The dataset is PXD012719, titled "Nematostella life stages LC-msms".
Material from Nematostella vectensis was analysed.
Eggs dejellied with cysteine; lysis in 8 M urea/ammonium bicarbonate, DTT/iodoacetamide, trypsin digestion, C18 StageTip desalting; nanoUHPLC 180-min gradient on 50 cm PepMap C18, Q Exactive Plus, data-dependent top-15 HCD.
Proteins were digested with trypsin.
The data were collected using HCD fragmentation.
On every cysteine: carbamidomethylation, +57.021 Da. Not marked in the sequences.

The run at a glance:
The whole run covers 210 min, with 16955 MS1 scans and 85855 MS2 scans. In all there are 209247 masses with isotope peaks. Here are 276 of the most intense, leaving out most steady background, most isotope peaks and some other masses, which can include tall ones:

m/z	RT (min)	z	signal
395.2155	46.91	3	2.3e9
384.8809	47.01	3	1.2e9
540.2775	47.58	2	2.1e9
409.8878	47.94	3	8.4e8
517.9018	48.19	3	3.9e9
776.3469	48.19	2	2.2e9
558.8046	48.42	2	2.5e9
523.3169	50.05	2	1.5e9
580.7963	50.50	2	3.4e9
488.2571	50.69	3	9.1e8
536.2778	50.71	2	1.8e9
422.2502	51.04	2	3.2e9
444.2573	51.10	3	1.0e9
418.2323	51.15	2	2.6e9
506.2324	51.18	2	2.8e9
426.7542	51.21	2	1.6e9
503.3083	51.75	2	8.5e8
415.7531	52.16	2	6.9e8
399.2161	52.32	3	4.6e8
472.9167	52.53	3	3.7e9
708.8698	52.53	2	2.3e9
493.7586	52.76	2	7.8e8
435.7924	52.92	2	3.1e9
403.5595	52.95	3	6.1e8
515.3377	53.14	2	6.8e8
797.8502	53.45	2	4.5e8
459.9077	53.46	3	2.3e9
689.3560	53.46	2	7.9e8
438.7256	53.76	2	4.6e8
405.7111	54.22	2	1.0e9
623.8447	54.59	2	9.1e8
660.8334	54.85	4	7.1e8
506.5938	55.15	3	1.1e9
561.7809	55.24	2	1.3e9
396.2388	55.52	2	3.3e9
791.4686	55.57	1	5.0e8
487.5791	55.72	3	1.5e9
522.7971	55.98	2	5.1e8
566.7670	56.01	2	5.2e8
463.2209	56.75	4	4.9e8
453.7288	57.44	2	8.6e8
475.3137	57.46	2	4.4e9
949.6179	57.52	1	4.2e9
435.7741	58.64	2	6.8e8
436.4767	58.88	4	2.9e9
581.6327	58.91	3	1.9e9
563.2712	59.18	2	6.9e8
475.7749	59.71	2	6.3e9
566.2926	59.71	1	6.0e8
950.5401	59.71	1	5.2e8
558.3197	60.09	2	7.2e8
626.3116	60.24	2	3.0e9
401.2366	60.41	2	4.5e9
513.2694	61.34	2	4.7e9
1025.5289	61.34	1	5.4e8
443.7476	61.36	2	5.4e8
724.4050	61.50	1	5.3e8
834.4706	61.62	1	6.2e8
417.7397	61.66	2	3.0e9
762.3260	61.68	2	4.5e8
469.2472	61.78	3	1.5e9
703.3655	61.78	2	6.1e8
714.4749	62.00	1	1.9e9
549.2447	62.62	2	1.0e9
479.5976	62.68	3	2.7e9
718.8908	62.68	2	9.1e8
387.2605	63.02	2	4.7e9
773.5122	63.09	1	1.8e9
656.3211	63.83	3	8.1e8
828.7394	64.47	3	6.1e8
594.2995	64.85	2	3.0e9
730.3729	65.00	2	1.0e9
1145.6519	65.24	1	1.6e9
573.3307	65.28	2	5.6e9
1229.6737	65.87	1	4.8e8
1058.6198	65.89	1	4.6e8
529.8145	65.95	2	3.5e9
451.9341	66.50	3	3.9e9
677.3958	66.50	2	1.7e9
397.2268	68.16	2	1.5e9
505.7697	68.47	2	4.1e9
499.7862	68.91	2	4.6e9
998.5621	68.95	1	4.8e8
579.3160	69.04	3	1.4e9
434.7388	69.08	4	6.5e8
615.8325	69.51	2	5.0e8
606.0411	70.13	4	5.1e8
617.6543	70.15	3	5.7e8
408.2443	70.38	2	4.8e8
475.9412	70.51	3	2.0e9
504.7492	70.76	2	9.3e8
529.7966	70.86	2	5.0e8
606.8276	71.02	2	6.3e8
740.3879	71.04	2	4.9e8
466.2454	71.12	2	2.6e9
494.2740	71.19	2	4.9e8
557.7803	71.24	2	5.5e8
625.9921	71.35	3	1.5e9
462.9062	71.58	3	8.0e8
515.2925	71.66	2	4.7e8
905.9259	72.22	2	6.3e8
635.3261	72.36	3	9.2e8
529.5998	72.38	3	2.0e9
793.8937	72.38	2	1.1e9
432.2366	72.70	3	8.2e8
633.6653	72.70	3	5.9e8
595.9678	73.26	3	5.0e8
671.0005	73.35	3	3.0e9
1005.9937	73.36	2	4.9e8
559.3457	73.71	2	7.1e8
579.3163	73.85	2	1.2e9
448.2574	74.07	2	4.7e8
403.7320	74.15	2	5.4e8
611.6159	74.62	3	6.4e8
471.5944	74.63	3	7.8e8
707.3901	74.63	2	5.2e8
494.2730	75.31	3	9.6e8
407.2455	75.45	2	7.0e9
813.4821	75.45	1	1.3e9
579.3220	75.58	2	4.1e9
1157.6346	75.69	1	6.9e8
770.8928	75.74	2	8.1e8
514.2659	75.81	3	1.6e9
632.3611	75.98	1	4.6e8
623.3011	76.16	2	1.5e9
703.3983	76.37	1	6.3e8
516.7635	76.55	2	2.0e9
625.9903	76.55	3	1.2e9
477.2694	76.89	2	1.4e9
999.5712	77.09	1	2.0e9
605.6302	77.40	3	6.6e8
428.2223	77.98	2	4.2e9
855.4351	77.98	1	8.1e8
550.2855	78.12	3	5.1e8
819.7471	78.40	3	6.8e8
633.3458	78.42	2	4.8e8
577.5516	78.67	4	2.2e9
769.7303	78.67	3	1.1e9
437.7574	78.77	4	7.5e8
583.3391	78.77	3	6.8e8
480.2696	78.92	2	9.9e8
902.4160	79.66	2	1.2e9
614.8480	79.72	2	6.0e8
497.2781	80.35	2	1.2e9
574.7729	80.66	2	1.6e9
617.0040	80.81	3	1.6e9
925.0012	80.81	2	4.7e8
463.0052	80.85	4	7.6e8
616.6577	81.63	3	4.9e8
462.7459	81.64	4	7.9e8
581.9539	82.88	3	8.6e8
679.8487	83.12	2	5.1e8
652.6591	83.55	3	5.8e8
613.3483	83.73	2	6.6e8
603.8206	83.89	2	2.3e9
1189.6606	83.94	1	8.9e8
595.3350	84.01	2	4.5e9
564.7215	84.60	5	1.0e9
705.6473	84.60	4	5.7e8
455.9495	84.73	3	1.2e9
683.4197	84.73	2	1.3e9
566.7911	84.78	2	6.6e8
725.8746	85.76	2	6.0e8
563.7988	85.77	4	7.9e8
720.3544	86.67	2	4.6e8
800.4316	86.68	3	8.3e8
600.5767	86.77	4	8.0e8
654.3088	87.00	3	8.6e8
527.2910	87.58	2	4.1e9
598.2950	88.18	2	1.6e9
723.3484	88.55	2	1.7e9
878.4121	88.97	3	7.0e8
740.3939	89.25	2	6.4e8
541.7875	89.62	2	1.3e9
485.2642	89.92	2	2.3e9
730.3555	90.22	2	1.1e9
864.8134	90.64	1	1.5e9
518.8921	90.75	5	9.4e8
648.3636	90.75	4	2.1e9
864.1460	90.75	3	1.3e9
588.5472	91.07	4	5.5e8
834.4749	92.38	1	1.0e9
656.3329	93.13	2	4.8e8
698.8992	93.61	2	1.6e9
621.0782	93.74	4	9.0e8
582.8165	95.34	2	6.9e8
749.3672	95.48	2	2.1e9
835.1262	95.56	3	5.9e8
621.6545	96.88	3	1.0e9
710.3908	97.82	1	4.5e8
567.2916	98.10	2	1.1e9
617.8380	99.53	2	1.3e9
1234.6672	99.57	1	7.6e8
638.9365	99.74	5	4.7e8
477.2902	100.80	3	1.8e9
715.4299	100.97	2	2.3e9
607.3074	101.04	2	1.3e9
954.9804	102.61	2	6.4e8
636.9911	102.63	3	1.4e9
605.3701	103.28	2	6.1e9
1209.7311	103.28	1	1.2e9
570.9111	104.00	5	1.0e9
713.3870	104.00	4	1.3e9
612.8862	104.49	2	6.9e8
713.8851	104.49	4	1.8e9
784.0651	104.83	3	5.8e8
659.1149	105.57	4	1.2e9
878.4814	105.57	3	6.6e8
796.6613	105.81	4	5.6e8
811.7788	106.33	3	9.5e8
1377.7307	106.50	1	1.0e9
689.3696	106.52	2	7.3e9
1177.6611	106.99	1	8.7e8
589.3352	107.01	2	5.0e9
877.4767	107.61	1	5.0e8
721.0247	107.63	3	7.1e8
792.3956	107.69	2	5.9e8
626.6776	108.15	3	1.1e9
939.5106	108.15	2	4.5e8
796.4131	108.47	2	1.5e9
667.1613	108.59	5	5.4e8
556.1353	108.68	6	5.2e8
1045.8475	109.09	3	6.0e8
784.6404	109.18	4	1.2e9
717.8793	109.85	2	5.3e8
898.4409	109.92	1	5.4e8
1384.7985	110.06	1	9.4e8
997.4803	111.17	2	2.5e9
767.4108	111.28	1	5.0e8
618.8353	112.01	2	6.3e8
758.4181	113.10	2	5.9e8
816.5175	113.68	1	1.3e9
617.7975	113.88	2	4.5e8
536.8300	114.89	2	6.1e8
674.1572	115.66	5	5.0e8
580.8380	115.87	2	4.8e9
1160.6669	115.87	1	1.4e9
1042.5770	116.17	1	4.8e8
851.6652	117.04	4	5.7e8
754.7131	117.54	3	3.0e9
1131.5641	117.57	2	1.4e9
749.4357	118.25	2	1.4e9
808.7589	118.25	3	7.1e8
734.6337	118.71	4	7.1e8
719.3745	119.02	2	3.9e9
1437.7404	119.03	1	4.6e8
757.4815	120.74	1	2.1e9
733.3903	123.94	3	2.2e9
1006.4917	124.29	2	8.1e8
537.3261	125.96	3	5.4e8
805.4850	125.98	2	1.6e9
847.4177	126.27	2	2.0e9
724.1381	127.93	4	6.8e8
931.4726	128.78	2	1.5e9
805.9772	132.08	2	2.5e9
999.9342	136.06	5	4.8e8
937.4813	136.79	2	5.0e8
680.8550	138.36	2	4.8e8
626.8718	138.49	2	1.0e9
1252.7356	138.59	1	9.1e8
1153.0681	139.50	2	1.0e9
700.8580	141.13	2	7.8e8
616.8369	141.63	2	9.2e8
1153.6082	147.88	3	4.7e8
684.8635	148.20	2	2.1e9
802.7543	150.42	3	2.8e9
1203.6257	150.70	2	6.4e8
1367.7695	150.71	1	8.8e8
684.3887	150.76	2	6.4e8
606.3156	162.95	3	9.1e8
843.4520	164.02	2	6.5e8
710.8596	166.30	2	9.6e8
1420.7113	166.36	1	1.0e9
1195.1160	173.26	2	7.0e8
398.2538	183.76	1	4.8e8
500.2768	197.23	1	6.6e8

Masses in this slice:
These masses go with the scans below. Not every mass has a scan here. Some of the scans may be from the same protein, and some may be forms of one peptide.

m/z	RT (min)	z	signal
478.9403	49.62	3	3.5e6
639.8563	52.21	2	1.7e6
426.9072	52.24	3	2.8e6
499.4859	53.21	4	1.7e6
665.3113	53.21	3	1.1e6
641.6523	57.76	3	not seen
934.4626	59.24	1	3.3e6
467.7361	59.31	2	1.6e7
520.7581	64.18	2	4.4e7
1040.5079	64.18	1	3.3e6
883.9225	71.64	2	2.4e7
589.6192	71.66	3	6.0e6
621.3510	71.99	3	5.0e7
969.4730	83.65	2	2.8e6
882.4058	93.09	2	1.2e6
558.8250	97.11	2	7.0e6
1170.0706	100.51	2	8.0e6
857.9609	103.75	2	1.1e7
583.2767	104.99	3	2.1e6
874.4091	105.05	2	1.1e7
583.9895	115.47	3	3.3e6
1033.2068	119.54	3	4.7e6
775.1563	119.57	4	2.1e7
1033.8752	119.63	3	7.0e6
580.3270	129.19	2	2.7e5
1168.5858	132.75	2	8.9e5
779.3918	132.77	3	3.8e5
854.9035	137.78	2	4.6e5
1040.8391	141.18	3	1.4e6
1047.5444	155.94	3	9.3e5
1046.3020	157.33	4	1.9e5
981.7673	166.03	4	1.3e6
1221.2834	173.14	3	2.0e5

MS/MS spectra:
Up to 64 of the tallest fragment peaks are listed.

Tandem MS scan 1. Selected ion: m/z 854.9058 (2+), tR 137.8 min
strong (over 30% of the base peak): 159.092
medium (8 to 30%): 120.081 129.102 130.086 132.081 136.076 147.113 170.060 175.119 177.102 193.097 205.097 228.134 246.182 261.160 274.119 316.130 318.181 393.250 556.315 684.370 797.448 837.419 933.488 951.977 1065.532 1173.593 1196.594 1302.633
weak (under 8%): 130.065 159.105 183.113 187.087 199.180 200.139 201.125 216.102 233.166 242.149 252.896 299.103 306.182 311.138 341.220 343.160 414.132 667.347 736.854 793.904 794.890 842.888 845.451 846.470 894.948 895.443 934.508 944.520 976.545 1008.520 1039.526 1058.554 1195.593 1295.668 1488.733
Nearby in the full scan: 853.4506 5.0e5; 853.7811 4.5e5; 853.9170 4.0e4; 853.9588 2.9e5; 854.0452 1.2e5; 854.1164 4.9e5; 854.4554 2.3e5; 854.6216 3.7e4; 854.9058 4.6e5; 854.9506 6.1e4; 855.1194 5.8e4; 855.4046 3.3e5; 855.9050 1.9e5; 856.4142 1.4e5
Fragment matches: 147.11 [y1], 246.18 [y2], 393.25 [y3], 556.32 [y4], 684.37 [y5], 797.45 [y6], 944.52 [y7], 1058.55 [y8], 1173.59 [y9], 1302.63 [y10], 1488.73 [y11], 129.10 [y1-H2O], 130.09 [y1-NH3], 667.35 [y5-NH3], 193.10 [a2], 233.17 [internal FI-CO], 242.15 [internal IQ], 261.16 [internal FI], 311.14 [internal YF], 316.13 [internal WE], 120.08 [F immonium], 136.08 [Y immonium], 159.09 [W immonium]
ID: GYWEDNFIQYFVK
Conf.: confident
Protein: Leucine carboxyl methyltransferase 1 (NEMVEDRAFT_v1g131993, A7SU99)

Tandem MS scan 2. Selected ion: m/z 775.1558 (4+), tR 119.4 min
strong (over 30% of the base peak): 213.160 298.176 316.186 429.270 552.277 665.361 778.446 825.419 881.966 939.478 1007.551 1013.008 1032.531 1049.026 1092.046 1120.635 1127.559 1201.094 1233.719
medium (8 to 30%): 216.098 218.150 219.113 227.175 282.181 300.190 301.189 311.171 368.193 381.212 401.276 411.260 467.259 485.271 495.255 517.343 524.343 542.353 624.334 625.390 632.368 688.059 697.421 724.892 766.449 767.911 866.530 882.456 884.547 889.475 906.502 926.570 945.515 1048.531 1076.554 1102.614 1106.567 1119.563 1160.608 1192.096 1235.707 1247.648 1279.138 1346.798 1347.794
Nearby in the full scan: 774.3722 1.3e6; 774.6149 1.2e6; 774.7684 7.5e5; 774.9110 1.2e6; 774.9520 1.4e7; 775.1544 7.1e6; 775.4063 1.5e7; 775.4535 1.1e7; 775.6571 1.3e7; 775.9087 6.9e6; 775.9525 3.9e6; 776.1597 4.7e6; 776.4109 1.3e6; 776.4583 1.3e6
Fragment matches: 517.34 [y4], 632.37 [y5], 1032.53 [y9], 1160.61 [y10], 1247.65 [y11], 624.33 [y11(2+)], 767.91 [y14(2+)], 825.42 [y15(2+)], 881.97 [y16(2+)], 939.48 [y17(2+)], 1013.01 [y18(2+)], 1048.53 [y19(2+)], 1092.05 [y20(2+)], 1127.56 [y21(2+)], 1201.09 [y22(2+)], 1279.14 [y24(2+)], 213.16 [b2], 300.19 [b3], 697.42 [b8], 1192.10 [y22-H2O(2+)], 282.18 [b3-H2O], 216.10 [internal SAG], 1049.03 [y19(2+)+i]
ID: VLSAGLGVFASAFDIDSSLSKPTSDDTLKR
Conf.: confident
Protein: Uncharacterized protein (NEMVEDRAFT_v1g247512, A7SUN8)

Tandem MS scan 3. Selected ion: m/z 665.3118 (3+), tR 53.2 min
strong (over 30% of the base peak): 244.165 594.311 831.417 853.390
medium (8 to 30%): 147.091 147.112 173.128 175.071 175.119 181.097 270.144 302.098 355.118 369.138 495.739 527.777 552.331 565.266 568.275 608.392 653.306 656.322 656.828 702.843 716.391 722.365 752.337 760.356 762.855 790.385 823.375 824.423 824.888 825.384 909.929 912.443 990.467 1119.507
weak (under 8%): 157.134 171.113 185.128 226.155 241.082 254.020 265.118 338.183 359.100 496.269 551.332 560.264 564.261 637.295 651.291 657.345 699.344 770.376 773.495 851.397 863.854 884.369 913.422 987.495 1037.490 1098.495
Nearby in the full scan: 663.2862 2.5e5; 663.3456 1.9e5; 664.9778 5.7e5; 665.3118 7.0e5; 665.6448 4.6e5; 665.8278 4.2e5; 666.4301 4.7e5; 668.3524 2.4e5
Fragment matches: 175.12 [y1], 594.31 [y5], 722.37 [y6], 990.47 [y8], 495.74 [y8(2+)], 1119.51 [y9], 560.26 [y9(2+)], 653.31 [y11(2+)], 702.84 [y12(2+)], 760.36 [y13(2+)], 824.89 [y14(2+)], 853.39 [y15(2+)], 909.93 [y16(2+)], 175.07 [b2], 270.14 [b3-H2O], 171.11 [internal IG], 302.10 [internal GED], 825.38 [y14(2+)+i]
ID: SSIGEDVSVEHMQPNAHR isolated at M+1
Conf.: confident
Protein: Golgi integral membrane protein 4 (NEMVEDRAFT_v1g243097, A7S603)

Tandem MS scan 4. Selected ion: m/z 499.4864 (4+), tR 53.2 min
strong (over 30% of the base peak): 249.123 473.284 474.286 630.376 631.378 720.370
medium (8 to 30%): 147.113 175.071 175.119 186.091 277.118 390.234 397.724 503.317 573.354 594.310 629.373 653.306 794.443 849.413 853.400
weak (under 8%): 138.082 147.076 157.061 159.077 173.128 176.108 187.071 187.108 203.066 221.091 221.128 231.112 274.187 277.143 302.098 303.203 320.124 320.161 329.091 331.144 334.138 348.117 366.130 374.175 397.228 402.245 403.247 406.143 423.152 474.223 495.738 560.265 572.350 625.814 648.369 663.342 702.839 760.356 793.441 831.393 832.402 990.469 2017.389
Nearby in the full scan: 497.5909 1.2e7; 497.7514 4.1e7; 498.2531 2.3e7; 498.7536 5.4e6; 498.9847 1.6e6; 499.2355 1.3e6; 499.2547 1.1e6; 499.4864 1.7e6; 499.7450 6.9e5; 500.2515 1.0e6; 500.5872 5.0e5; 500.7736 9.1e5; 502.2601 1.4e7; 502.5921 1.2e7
Fragment matches: 175.12 [y1], 594.31 [y5], 990.47 [y8], 495.74 [y8(2+)], 560.27 [y9(2+)], 653.31 [y11(2+)], 702.84 [y12(2+)], 760.36 [y13(2+)], 175.07 [b2], 474.22 [b5], 157.06 [b2-H2O], 147.08 [a2]
ID: SSIGEDVSVEHMQPNAHR isolated at M+2
Conf.: fairly confident
Protein: Golgi integral membrane protein 4 (NEMVEDRAFT_v1g243097, A7S603)

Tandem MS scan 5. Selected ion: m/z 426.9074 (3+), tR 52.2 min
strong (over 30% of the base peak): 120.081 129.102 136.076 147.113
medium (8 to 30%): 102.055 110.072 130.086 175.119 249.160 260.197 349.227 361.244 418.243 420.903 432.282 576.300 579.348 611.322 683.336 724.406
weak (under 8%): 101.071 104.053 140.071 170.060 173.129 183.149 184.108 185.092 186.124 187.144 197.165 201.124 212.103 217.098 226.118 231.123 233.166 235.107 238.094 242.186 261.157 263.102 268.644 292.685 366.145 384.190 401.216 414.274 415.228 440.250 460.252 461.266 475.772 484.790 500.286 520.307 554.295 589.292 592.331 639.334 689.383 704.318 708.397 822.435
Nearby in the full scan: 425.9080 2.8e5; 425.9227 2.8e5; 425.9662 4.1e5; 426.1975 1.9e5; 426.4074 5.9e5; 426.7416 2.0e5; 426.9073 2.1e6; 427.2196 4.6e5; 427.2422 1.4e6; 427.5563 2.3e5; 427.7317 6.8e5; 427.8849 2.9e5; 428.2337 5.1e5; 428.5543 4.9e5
Fragment matches: 147.11 [y1], 260.20 [y2], 361.24 [y3], 432.28 [y4], 579.35 [y5], 708.40 [y6], 822.44 [y7], 475.77 [y8(2+)], 129.10 [y1-H2O], 130.09 [y1-NH3], 242.19 [y2-H2O], 414.27 [y4-H2O], 212.10 [b2-H2O], 440.25 [b4-NH3], 554.30 [b5-NH3], 683.34 [b6-NH3], 101.07 [a1], 420.90 [parent-H2O(3+)], 173.13 [internal TV-CO], 201.12 [internal TV], 102.06 [E immonium], 120.08 [F immonium]
ID: QTVKNEFATLK
Conf.: confident
Protein: Uncharacterized protein (NEMVEDRAFT_v1g247512, A7SUN8)

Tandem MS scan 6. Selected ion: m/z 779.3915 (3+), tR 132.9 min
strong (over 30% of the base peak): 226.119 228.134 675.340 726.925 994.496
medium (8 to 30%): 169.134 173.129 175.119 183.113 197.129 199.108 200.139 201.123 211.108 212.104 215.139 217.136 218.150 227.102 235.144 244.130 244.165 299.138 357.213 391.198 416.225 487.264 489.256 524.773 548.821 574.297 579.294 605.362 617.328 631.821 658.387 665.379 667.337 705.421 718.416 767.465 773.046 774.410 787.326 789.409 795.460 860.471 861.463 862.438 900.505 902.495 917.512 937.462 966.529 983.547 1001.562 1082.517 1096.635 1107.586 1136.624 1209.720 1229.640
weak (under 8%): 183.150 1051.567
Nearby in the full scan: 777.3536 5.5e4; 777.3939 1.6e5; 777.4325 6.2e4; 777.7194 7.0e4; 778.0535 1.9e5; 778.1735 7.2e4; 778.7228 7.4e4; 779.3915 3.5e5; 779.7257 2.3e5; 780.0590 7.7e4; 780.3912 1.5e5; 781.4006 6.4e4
Fragment matches: 175.12 [y1], 416.23 [y4], 487.26 [y5], 574.30 [y6], 675.34 [y7], 774.41 [y8], 937.46 [y9], 994.50 [y10], 1107.59 [y11], 787.33 [b7], 1082.52 [b10], 217.14 [a2], 226.12 [internal APG]
ID: IMDESPNPVVFLGYVTSAPGSR
Conf.: confident
Protein: PGAP2-interacting protein (NEMVEDRAFT_v1g179127, A7RKW4)

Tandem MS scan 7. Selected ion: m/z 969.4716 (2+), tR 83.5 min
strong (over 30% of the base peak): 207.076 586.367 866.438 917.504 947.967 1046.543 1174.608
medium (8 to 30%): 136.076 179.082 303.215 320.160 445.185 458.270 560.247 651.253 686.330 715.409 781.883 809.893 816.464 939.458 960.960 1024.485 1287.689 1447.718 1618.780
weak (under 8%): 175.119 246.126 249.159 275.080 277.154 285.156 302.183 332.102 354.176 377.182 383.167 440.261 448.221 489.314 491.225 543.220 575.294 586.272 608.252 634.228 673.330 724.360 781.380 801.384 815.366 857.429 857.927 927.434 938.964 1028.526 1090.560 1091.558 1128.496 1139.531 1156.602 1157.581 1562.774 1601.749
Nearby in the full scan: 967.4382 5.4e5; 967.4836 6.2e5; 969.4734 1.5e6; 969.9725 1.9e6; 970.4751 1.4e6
Fragment matches: 303.22 [y2], 489.31 [y4], 586.37 [y5], 715.41 [y6], 816.46 [y7], 917.50 [y8], 1046.54 [y9], 1174.61 [y10], 1287.69 [y11], 1447.72 [y12], 724.36 [y12(2+)], 781.38 [y13(2+)], 1618.78 [y14], 809.89 [y14(2+)], 866.44 [y15(2+)], 207.08 [b1], 320.16 [b2], 377.18 [b3], 491.23 [b4], 651.25 [b5], 1028.53 [y9-H2O], 1156.60 [y10-H2O], 1157.58 [y10-NH3], 1601.75 [y14-NH3], 801.38 [y14-NH3(2+)], 857.43 [y15-H2O(2+)], 857.93 [y15-NH3(2+)], 634.23 [b5-NH3], 179.08 [a1], 960.96 [parent-NH3(2+)], 275.08 [internal NC], 285.16 [internal LGN], 332.10 [internal GNC], 440.26 [internal PSVR], 445.19 [internal LGNC], 136.08 [Y immonium], 781.88 [y13(2+)+i]
ID: (carb)-YLGNCLQETTEPSVRK
Conf.: leaning
Protein: Uncharacterized protein (NEMVEDRAFT_v1g247512, A7SUN8), if the peptide is right

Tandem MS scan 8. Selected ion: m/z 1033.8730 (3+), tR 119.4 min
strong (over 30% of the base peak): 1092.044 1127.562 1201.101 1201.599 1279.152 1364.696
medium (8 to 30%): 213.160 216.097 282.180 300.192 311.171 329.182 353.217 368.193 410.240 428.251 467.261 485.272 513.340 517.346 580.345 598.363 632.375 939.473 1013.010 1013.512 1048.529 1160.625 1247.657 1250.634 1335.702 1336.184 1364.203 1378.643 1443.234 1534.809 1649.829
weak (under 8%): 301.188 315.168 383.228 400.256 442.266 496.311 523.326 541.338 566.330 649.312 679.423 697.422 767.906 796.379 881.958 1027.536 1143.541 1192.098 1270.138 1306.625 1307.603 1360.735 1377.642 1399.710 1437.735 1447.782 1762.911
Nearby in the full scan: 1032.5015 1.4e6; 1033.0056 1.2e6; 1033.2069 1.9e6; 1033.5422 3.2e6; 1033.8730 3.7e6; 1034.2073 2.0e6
Fragment matches: 517.35 [y4], 632.38 [y5], 1160.63 [y10], 1247.66 [y11], 1360.74 [y12], 1447.78 [y13], 1534.81 [y14], 767.91 [y14(2+)], 1649.83 [y15], 1762.91 [y16], 881.96 [y16(2+)], 939.47 [y17(2+)], 1013.01 [y18(2+)], 1048.53 [y19(2+)], 1092.04 [y20(2+)], 1127.56 [y21(2+)], 1201.10 [y22(2+)], 1250.63 [y23(2+)], 1279.15 [y24(2+)], 1364.20 [y26(2+)], 1399.71 [y27(2+)], 1443.23 [y28(2+)], 213.16 [b2], 300.19 [b3], 428.25 [b5], 541.34 [b6], 598.36 [b7], 697.42 [b8], 1335.70 [b14], 1192.10 [y22-H2O(2+)], 1270.14 [y24-H2O(2+)], 282.18 [b3-H2O], 353.22 [b4-H2O], 410.24 [b5-H2O], 523.33 [b6-H2O], 580.35 [b7-H2O], 679.42 [b8-H2O], 400.26 [a5], 513.34 [a6], 1027.54 [parent-NH3(3+)], 216.10 [internal SAG], 329.18 [internal LSAG], 1013.51 [y18(2+)+i], 1201.60 [y22(2+)+i], 1364.70 [y26(2+)+i]
ID: VLSAGLGVFASAFDIDSSLSKPTSDDTLKR isolated at M+2
Conf.: confident
Protein: Uncharacterized protein (NEMVEDRAFT_v1g247512, A7SUN8)

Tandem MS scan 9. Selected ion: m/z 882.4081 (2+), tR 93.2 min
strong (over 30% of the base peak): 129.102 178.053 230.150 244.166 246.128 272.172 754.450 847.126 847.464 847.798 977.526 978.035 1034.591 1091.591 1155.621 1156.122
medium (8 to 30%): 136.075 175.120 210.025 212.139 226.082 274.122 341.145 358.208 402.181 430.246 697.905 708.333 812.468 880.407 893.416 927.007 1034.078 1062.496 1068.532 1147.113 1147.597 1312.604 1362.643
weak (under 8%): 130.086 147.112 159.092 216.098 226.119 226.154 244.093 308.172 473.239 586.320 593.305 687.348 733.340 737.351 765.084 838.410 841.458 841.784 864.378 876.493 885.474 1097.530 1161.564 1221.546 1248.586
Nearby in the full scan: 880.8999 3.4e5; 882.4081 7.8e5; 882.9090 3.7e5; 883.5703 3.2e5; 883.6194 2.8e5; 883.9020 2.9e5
Fragment matches: 147.11 [y1], 244.17 [y2], 430.25 [y3], 687.35 [y6], 1062.50 [y9], 1161.56 [y10], 1248.59 [y11], 1362.64 [y12], 274.12 [b2], 402.18 [b3], 129.10 [y1-H2O], 130.09 [y1-NH3], 226.15 [y2-H2O], 246.13 [a2], 159.09 [W immonium]
ID: CLQNSVM(ox)DIDAAWPK
Conf.: confident
Protein: Uncharacterized protein (NEMVEDRAFT_v1g247512, A7SUN8)

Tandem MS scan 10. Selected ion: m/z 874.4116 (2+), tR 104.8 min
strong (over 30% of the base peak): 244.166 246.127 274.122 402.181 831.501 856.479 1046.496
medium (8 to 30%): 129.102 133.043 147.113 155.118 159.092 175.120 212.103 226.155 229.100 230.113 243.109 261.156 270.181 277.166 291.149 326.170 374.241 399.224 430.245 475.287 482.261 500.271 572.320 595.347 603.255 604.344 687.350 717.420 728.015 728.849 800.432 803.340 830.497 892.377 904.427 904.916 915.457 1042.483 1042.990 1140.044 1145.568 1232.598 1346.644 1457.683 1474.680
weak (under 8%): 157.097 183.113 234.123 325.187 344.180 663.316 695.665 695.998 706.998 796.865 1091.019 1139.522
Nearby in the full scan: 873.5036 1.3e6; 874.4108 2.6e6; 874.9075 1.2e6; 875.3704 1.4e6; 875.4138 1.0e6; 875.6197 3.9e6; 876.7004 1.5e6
Against scan 9, the neutral mass is about 15.99 Da lighter. Recurring here: scan 9's b2, b3, y1, y2, y3 and y6. Moved by the same mass: that scan's y9 to 1046.50, y10 to 1145.57, y11 to 1232.60, y12 to 1346.64.
Fragment matches: 147.11 [y1], 244.17 [y2], 430.25 [y3], 572.32 [y5], 687.35 [y6], 800.43 [y7], 915.46 [y8], 1046.50 [y9], 1145.57 [y10], 1232.60 [y11], 1346.64 [y12], 274.12 [b2], 402.18 [b3], 603.26 [b5], 129.10 [y1-H2O], 226.16 [y2-H2O], 1457.68 [y13-NH3], 728.85 [y13-H2O(2+)], 133.04 [a1], 246.13 [a2], 243.11 [internal QN], 159.09 [W immonium]
ID: CLQNSVMDIDAAWPK
Conf.: confident
Protein: Uncharacterized protein (NEMVEDRAFT_v1g247512, A7SUN8)

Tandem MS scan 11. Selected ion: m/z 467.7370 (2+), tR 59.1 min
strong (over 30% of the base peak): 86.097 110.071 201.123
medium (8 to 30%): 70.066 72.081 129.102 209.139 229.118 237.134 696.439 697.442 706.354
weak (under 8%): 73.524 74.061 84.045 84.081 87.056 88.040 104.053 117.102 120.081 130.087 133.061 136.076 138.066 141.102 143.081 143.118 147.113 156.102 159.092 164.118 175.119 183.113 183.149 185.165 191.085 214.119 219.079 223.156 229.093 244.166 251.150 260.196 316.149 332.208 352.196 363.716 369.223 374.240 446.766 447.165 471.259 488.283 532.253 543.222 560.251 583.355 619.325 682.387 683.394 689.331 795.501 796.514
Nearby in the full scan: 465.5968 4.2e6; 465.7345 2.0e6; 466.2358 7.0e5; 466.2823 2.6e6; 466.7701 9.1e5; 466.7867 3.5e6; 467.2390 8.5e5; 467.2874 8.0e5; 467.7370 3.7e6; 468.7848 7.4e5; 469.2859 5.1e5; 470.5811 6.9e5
Fragment matches: 147.11 [y1], 260.20 [y2], 374.24 [y3], 488.28 [y4], 619.33 [y5], 706.35 [y6], 229.12 [b2], 316.15 [b3], 129.10 [y1-H2O], 130.09 [y1-NH3], 471.26 [y4-NH3], 689.33 [y6-NH3], 543.22 [b5-H2O], 88.04 [a1], 201.12 [a2], 191.09 [internal SM-CO], 219.08 [internal SM], 229.09 [internal NN], 447.17 [internal SMNN], 84.08 [K-NH3 immonium], 86.10 [L/I immonium], 87.06 [N immonium], 104.05 [M immonium]
ID: DISMNNIK
Conf.: confident
Protein: Uncharacterized protein (NEMVEDRAFT_v1g247512, A7SUN8)

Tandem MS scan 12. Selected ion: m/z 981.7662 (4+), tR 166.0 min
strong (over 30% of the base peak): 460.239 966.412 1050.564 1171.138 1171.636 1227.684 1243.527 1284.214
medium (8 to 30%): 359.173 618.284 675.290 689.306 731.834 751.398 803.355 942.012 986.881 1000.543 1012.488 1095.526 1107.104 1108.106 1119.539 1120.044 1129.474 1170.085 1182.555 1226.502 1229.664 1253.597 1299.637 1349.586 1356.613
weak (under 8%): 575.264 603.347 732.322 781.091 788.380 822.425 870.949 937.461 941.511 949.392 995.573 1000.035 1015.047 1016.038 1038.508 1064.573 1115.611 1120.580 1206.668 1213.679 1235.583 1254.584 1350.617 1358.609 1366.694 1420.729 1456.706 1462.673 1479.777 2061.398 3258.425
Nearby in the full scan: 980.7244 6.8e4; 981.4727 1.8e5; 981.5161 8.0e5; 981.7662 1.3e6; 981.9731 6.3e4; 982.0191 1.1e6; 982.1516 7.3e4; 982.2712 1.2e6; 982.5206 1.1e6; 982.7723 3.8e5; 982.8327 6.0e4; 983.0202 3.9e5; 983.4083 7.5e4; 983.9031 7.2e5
Fragment matches: 460.24 [y4], 575.26 [y5], 689.31 [y6], 803.36 [y7], 966.41 [y8], 1129.47 [y9], 1243.53 [y10], 1356.61 [y11], 941.51 [b17(2+)], 1015.05 [b18(2+)], 1050.56 [b19(2+)], 1107.10 [b20(2+)], 1171.14 [b21(2+)], 781.09 [b21(3+)], 1227.68 [b22(2+)], 1284.21 [b23(2+)], 949.39 [y8-NH3], 1226.50 [y10-NH3], 942.01 [b17(2+)+i], 1171.64 [b21(2+)+i]
ID: TLEAGLIPFRDFASLHLFALQLLINYYNNDPDTK isolated at M+1
Conf.: fairly confident
Protein: Uncharacterized protein (NEMVEDRAFT_v1g247512, A7SUN8)

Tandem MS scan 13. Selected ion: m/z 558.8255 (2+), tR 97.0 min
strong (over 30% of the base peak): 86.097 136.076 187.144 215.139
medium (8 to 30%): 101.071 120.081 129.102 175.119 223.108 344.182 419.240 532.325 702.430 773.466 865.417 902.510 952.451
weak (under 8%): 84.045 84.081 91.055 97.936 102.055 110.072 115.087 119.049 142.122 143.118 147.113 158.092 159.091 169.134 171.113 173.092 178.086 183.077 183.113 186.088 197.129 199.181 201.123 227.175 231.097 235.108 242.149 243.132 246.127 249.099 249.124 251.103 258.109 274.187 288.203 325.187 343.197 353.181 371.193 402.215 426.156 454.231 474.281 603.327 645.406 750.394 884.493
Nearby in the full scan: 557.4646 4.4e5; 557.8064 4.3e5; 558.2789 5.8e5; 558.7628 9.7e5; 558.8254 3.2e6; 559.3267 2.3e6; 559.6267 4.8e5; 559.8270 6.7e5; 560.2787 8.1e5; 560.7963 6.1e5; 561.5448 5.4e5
Fragment matches: 175.12 [y1], 419.24 [y3], 532.33 [y4], 645.41 [y5], 702.43 [y6], 773.47 [y7], 902.51 [y8], 215.14 [b2], 344.18 [b3], 158.09 [y1-NH3], 402.22 [y3-NH3], 884.49 [y8-H2O], 197.13 [b2-H2O], 454.23 [b5-H2O], 187.14 [a2], 143.12 [internal GL-CO], 171.11 [internal GL], 199.18 [internal LI-CO], 227.18 [internal LI], 242.15 [internal AGL], 243.13 [internal LE], 258.11 [internal EAG], 371.19 [internal LEAG], 84.05 [E-H2O immonium], 86.10 [L/I immonium], 102.06 [E immonium], 120.08 [F immonium]
ID: TLEAGLIPFR
Conf.: confident
Protein: Uncharacterized protein (NEMVEDRAFT_v1g247512, A7SUN8)

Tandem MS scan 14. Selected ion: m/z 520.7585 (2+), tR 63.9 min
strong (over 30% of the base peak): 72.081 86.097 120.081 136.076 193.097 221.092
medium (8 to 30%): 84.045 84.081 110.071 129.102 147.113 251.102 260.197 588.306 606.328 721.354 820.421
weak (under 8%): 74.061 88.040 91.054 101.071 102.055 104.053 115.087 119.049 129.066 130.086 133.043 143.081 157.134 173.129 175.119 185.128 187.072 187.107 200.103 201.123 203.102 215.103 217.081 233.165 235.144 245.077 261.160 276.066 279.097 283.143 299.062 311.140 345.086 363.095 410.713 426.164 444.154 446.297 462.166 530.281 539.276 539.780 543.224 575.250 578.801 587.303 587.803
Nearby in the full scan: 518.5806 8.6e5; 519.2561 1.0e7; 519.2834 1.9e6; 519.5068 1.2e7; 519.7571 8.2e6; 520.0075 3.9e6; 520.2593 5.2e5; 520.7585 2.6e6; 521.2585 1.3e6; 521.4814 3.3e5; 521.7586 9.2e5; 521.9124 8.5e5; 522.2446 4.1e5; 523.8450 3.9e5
Fragment matches: 147.11 [y1], 260.20 [y2], 446.30 [y4], 606.33 [y5], 721.35 [y6], 820.42 [y7], 410.71 [y7(2+)], 221.09 [b2], 129.10 [y1-H2O], 130.09 [y1-NH3], 193.10 [a2], 187.11 [internal SV], 215.10 [internal VD], 276.07 [internal DC], 345.09 [internal DCS-H2O], 363.10 [internal DCS], 462.17 [internal VDCS], 72.08 [V immonium], 84.08 [K-NH3 immonium], 86.10 [L/I immonium], 88.04 [D immonium], 133.04 [C(cam) immonium], 136.08 [Y immonium]
ID: GYVDCSVLK
Conf.: confident
Protein: Uncharacterized protein (NEMVEDRAFT_v1g247512, A7SUN8)

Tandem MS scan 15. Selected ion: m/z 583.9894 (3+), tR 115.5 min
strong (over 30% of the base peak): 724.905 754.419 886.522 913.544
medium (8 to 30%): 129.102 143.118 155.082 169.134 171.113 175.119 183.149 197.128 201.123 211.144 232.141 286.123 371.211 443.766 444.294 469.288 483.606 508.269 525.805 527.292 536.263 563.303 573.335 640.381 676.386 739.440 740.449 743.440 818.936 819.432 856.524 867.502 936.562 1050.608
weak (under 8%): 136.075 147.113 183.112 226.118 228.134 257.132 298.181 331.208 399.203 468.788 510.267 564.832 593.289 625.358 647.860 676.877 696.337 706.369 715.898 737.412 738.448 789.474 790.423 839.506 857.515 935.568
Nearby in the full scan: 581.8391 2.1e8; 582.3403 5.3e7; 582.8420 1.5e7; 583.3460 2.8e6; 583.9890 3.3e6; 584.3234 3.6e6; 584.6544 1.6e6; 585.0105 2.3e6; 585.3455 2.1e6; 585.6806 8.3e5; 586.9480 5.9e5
Fragment matches: 175.12 [y1], 232.14 [y2], 331.21 [y3], 444.29 [y4], 573.34 [y5], 743.44 [y7], 856.52 [y8], 913.54 [y9], 1050.61 [y10], 525.81 [y10(2+)], 676.39 [y13(2+)], 724.91 [y14(2+)], 483.61 [y14(3+)], 790.42 [y15(2+)], 818.94 [y16(2+)], 171.11 [b2], 399.20 [b4], 839.51 [y8-NH3], 715.90 [y14-H2O(2+)], 143.12 [a2], 371.21 [a4], 155.08 [internal PG], 228.13 [internal GLG], 286.12 [internal GMP], 536.26 [internal PGMLH], 593.29 [internal PGMLHG], 819.43 [y16(2+)+i]
ID: IGMPGMLHGLGLELVGR
Conf.: confident
Protein: Exonuclease domain-containing protein (NEMVEDRAFT_v1g202054, A7RTT9)

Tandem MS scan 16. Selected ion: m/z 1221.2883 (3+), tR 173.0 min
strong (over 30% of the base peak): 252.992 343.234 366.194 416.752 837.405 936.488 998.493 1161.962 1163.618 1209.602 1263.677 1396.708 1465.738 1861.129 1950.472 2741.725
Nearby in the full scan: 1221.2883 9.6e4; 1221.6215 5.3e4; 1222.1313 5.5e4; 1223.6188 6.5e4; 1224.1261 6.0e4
Fragment matches: 343.23 [y3], 1263.68 [y11], 1465.74 [y13], 837.41 [b8], 936.49 [b9], 1163.62 [b11]
ID: IPDNPSNVVNITMTASNNLSIAMQEFVFQAAVPK isolated at M+1
Conf.: tentative
Protein: GAE domain-containing protein (NEMVEDRAFT_v1g102466, A7S2T6), if the peptide is right

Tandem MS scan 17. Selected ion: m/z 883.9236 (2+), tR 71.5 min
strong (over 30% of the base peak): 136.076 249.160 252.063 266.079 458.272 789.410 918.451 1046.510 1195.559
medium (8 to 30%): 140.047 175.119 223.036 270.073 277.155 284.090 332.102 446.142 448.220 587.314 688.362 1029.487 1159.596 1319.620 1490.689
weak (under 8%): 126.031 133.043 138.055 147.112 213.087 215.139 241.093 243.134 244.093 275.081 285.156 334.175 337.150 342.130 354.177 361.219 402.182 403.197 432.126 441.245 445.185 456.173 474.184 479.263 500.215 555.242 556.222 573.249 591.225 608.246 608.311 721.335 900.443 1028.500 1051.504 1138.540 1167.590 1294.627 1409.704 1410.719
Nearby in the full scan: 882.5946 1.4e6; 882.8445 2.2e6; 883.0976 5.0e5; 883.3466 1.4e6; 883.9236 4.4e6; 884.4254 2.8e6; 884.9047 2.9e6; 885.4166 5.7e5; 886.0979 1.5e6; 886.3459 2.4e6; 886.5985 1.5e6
Fragment matches: 175.12 [y1], 361.22 [y3], 458.27 [y4], 587.31 [y5], 688.36 [y6], 789.41 [y7], 918.45 [y8], 1046.51 [y9], 1159.60 [y10], 1319.62 [y11], 1490.69 [y13], 277.16 [b2], 334.18 [b3], 448.22 [b4], 608.25 [b5], 721.34 [b6], 441.25 [y4-NH3], 900.44 [y8-H2O], 1028.50 [y9-H2O], 1029.49 [y9-NH3], 591.23 [b5-NH3], 249.16 [a2], 275.08 [internal NC], 285.16 [internal LGN], 332.10 [internal GNC], 402.18 [internal CLQ], 445.19 [internal LGNC], 133.04 [C(cam) immonium], 136.08 [Y immonium]
ID: YLGNCLQETTEPSVR
Conf.: confident
Protein: Uncharacterized protein (NEMVEDRAFT_v1g247512, A7SUN8)

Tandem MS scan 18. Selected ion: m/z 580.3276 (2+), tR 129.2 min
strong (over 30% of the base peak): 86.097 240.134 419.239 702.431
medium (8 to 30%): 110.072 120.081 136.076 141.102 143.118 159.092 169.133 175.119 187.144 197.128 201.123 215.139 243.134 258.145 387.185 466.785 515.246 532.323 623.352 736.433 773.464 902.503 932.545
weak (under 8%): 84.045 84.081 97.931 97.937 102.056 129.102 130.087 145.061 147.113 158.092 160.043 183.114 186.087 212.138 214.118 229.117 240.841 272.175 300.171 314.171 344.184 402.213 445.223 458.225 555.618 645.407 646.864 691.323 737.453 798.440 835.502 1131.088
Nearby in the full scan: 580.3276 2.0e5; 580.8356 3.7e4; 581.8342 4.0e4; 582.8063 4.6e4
Against scan 13, this peptide measures about 43.00 Da heavier. Recurring here: that scan's y1, y3, y4, y5, y6, y7 and y8. Moved by the same mass: that scan's b2 to 258.15, b3 to 387.19.
Fragment matches: 175.12 [y1], 419.24 [y3], 532.32 [y4], 645.41 [y5], 702.43 [y6], 773.46 [y7], 902.50 [y8], 145.06 [b1], 258.15 [b2], 387.19 [b3], 458.23 [b4], 515.25 [b5], 158.09 [y1-NH3], 402.21 [y3-NH3], 240.13 [b2-H2O], 215.14 [internal LE-CO], 243.13 [internal LE], 314.17 [internal LEA], 84.05 [E-H2O immonium], 86.10 [L/I immonium], 102.06 [E immonium], 120.08 [F immonium]
ID: (carb)-TLEAGLIPFR
Conf.: fairly confident
Protein: Uncharacterized protein (NEMVEDRAFT_v1g247512, A7SUN8)

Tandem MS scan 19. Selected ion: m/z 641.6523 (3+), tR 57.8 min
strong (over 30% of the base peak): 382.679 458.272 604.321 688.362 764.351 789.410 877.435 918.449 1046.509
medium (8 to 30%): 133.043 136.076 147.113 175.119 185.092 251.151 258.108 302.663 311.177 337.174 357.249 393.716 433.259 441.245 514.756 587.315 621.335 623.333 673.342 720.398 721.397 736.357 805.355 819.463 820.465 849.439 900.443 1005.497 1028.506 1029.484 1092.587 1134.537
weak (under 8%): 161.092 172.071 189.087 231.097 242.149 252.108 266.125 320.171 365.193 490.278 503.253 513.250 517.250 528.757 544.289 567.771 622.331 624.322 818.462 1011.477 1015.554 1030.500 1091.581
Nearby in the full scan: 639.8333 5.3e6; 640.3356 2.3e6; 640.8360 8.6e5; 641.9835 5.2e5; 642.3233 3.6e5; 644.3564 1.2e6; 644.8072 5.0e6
Relative to scan 17, this peptide measures about 156.10 Da heavier. The peaks in common include that scan's y1, y4, y5, y6, y7, y8 and y9. Shifted by that mass: scan 17's b2 to 433.26 (b3 here), b3 to 490.28 (b4 here), b4 to 604.32 (b5 here), b5 to 764.35 (b6 here), b6 to 877.44 (b7 here).
Fragment matches: 175.12 [y1], 458.27 [y4], 587.32 [y5], 688.36 [y6], 789.41 [y7], 918.45 [y8], 1046.51 [y9], 320.17 [b2], 433.26 [b3], 490.28 [b4], 604.32 [b5], 302.66 [b5(2+)], 764.35 [b6], 382.68 [b6(2+)], 877.44 [b7], 1005.50 [b8], 503.25 [b8(2+)], 1134.54 [b9], 567.77 [b9(2+)], 441.25 [y4-NH3], 900.44 [y8-H2O], 1028.51 [y9-H2O], 1029.48 [y9-NH3], 514.76 [y9-H2O(2+)], 736.36 [a6], 849.44 [a7], 172.07 [internal GN], 185.09 [internal PS], 231.10 [internal ET], 242.15 [internal LQ], 258.11 [internal QE], 133.04 [C(cam) immonium], 136.08 [Y immonium]
ID: RYLGNCLQETTEPSVR
Conf.: confident
Protein: Uncharacterized protein (NEMVEDRAFT_v1g247512, A7SUN8)

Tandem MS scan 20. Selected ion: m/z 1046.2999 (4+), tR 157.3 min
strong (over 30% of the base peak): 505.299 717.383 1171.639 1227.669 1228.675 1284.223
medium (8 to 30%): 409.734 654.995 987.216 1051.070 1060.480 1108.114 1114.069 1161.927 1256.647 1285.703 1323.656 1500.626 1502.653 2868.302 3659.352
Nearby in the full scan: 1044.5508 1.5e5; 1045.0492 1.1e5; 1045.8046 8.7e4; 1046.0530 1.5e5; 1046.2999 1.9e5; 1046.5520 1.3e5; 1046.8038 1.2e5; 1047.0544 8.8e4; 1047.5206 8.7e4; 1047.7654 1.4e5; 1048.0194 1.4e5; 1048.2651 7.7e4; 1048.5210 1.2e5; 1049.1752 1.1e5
Fragment matches: 505.30 [y4], 717.38 [y6], 1060.48 [y9], 1227.67 [b22(2+)], 1284.22 [b23(2+)]
ID: TLEAGLIPFRDFASLHLFALQLLINYYNNDPDTKEK isolated at M+2
Conf.: tentative
Protein: Uncharacterized protein (NEMVEDRAFT_v1g247512, A7SUN8), if the peptide is right

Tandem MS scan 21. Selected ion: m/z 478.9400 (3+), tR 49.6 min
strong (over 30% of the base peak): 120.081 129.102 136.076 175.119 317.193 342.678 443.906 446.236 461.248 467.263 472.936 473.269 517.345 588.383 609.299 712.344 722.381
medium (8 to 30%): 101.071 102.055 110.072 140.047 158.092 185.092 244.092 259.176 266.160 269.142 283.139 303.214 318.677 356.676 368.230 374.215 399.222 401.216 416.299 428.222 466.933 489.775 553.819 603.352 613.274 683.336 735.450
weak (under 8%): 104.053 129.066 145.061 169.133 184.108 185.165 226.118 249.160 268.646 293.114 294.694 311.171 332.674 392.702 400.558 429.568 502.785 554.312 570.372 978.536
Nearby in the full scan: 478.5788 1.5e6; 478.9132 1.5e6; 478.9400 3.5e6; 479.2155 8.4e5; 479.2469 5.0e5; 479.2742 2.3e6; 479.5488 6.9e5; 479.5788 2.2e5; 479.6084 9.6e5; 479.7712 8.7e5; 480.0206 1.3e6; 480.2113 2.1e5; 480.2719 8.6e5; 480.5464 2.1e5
Compared with scan 5, the neutral mass is about 156.10 Da heavier. Moved by the same mass: scan 5's y1 to 303.21 (y2 here), y2 to 416.30 (y3 here), y3 to 517.35 (y4 here), y4 to 588.38 (y5 here), y5 to 735.45 (y6 here).
Fragment matches: 175.12 [y1], 303.21 [y2], 416.30 [y3], 517.35 [y4], 259.18 [y4(2+)], 588.38 [y5], 294.69 [y5(2+)], 735.45 [y6], 368.23 [y6(2+)], 978.54 [y8], 489.78 [y8(2+)], 553.82 [y9(2+)], 603.35 [y10(2+)], 158.09 [y1-NH3], 570.37 [y5-H2O], 311.17 [b3-H2O], 683.34 [b6-NH3], 101.07 [a1], 472.94 [parent-H2O(3+)], 473.27 [parent-NH3(3+)], 244.09 [internal NE], 102.06 [E immonium], 120.08 [F immonium]
ID: QTVKNEFATLKR
Conf.: confident
Protein: Uncharacterized protein (NEMVEDRAFT_v1g247512, A7SUN8)

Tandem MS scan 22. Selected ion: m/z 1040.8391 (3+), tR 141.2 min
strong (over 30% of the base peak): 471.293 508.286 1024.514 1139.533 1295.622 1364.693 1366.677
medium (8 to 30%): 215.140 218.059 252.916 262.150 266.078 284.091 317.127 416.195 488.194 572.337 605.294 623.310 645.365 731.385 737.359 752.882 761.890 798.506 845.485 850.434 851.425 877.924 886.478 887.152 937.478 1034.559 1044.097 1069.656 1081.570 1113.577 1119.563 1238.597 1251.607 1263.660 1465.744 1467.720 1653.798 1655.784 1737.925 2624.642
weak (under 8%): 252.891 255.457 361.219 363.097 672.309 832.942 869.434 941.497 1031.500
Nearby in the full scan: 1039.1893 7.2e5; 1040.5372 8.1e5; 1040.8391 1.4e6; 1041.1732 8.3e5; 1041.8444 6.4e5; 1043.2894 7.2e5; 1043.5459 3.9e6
Fragment matches: 262.15 [y2], 361.22 [y3], 508.29 [y4], 623.31 [y5], 737.36 [y6], 850.43 [y7], 937.48 [y8], 1024.51 [y9], 1139.53 [y10], 1238.60 [y11], 1295.62 [y12], 1366.68 [y13], 1467.72 [y14], 1655.78 [y16], 218.06 [b2], 317.13 [b3], 416.20 [b4], 1251.61 [b11], 1364.69 [b12], 1465.74 [b13], 761.89 [b14(2+)], 1653.80 [b15], 877.92 [b16(2+)], 605.29 [y5-H2O], 752.88 [b14-H2O(2+)], 869.43 [b16-NH3(2+)], 215.14 [internal IT]
ID: GCVVLNQITHELTGMTAGVDSSLNDFVSR
Conf.: confident
Protein: Uncharacterized protein (NEMVEDRAFT_v1g230076, A7SF99)

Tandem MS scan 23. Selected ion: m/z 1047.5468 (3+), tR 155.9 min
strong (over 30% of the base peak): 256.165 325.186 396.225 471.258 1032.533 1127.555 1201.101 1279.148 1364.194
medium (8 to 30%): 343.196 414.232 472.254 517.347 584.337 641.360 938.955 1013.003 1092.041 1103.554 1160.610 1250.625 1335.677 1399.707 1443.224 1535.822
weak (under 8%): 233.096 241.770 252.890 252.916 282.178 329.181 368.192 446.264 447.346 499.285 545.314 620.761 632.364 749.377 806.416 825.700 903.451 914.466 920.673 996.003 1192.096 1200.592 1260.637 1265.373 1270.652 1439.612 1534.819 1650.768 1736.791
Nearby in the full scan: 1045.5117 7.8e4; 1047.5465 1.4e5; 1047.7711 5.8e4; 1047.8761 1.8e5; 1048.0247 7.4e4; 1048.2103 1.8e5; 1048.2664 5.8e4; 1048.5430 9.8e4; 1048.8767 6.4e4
Against scan 2, the neutral mass is about 43.02 Da heavier. Shared peaks include that scan's y5, y9, y10, y18(2+), y20(2+), y21(2+), y22(2+) and y24(2+).
Fragment matches: 517.35 [y4], 632.36 [y5], 1032.53 [y9], 1160.61 [y10], 1534.82 [y14], 1013.00 [y18(2+)], 1092.04 [y20(2+)], 1127.56 [y21(2+)], 1201.10 [y22(2+)], 1250.63 [y23(2+)], 1279.15 [y24(2+)], 1335.68 [y25(2+)], 1364.19 [y26(2+)], 1399.71 [y27(2+)], 1443.22 [y28(2+)], 256.17 [b2], 343.20 [b3], 414.23 [b4], 471.26 [b5], 584.34 [b6], 641.36 [b7], 1103.55 [b22(2+)], 1192.10 [y22-H2O(2+)], 325.19 [b3-H2O], 396.23 [b4-H2O], 329.18 [internal LSAG]
ID: (carb)-VLSAGLGVFASAFDIDSSLSKPTSDDTLKR
Conf.: fairly confident
Protein: Uncharacterized protein (NEMVEDRAFT_v1g247512, A7SUN8)

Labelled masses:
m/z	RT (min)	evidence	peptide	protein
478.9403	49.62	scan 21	QTVKNEFATLKR	Uncharacterized protein (A7SUN8)
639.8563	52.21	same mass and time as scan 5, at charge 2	QTVKNEFATLK	Uncharacterized protein (A7SUN8)
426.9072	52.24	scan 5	QTVKNEFATLK	Uncharacterized protein (A7SUN8)
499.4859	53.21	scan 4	SSIGEDVSVEHMQPNAHR isolated at M+2	Golgi integral membrane protein 4 (A7S603)
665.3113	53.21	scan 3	SSIGEDVSVEHMQPNAHR isolated at M+1	Golgi integral membrane protein 4 (A7S603)
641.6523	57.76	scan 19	RYLGNCLQETTEPSVR	Uncharacterized protein (A7SUN8)
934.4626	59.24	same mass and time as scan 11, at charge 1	DISMNNIK	Uncharacterized protein (A7SUN8)
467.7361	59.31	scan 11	DISMNNIK	Uncharacterized protein (A7SUN8)
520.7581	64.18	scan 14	GYVDCSVLK	Uncharacterized protein (A7SUN8)
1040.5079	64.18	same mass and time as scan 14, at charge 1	GYVDCSVLK	Uncharacterized protein (A7SUN8)
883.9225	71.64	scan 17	YLGNCLQETTEPSVR	Uncharacterized protein (A7SUN8)
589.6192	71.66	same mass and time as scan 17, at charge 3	YLGNCLQETTEPSVR	Uncharacterized protein (A7SUN8)
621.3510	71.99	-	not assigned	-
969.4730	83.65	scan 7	(carb)-YLGNCLQETTEPSVRK (uncertain)	Uncharacterized protein (A7SUN8), if the peptide is right
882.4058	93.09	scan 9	CLQNSVM(ox)DIDAAWPK	Uncharacterized protein (A7SUN8)
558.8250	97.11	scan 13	TLEAGLIPFR	Uncharacterized protein (A7SUN8)
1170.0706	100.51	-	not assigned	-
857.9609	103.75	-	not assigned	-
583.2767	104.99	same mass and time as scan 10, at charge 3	CLQNSVMDIDAAWPK	Uncharacterized protein (A7SUN8)
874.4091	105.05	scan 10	CLQNSVMDIDAAWPK	Uncharacterized protein (A7SUN8)
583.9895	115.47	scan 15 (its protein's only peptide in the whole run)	IGMPGMLHGLGLELVGR	Exonuclease domain-containing protein (A7RTT9) (rests on one peptide)
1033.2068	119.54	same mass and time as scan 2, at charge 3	VLSAGLGVFASAFDIDSSLSKPTSDDTLKR	Uncharacterized protein (A7SUN8)
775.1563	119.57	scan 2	VLSAGLGVFASAFDIDSSLSKPTSDDTLKR	Uncharacterized protein (A7SUN8)
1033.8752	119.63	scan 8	VLSAGLGVFASAFDIDSSLSKPTSDDTLKR isolated at M+2	Uncharacterized protein (A7SUN8)
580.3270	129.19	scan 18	(carb)-TLEAGLIPFR	Uncharacterized protein (A7SUN8)
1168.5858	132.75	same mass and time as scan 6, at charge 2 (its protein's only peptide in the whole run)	IMDESPNPVVFLGYVTSAPGSR	PGAP2-interacting protein (A7RKW4) (rests on one peptide)
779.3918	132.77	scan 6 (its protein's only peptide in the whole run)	IMDESPNPVVFLGYVTSAPGSR	PGAP2-interacting protein (A7RKW4) (rests on one peptide)
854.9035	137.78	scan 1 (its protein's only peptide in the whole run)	GYWEDNFIQYFVK	Leucine carboxyl methyltransferase 1 (A7SU99) (rests on one peptide)
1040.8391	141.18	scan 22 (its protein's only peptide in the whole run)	GCVVLNQITHELTGMTAGVDSSLNDFVSR	Uncharacterized protein (A7SF99) (rests on one peptide)
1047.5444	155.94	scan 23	(carb)-VLSAGLGVFASAFDIDSSLSKPTSDDTLKR	Uncharacterized protein (A7SUN8)
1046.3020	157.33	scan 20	TLEAGLIPFRDFASLHLFALQLLINYYNNDPDTKEK isolated at M+2 (uncertain)	Uncharacterized protein (A7SUN8), if the peptide is right
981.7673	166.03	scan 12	TLEAGLIPFRDFASLHLFALQLLINYYNNDPDTK isolated at M+1	Uncharacterized protein (A7SUN8)
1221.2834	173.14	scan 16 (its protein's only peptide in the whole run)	IPDNPSNVVNITMTASNNLSIAMQEFVFQAAVPK isolated at M+1 (uncertain)	GAE domain-containing protein (A7S2T6), if the peptide is right (rests on one peptide)

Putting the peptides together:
- Scans 2, 5, 8, 9, 10, 11, 12, 13, 14, 17, 18, 19, 21 and 23: 10 peptides of Uncharacterized protein (NEMVEDRAFT_v1g247512, A7SUN8). These scans cover residues 102-131, 152-160, 164-190, 192-206 and 220-261 of its 450 residues. Scans 7 and 20 may belong here too.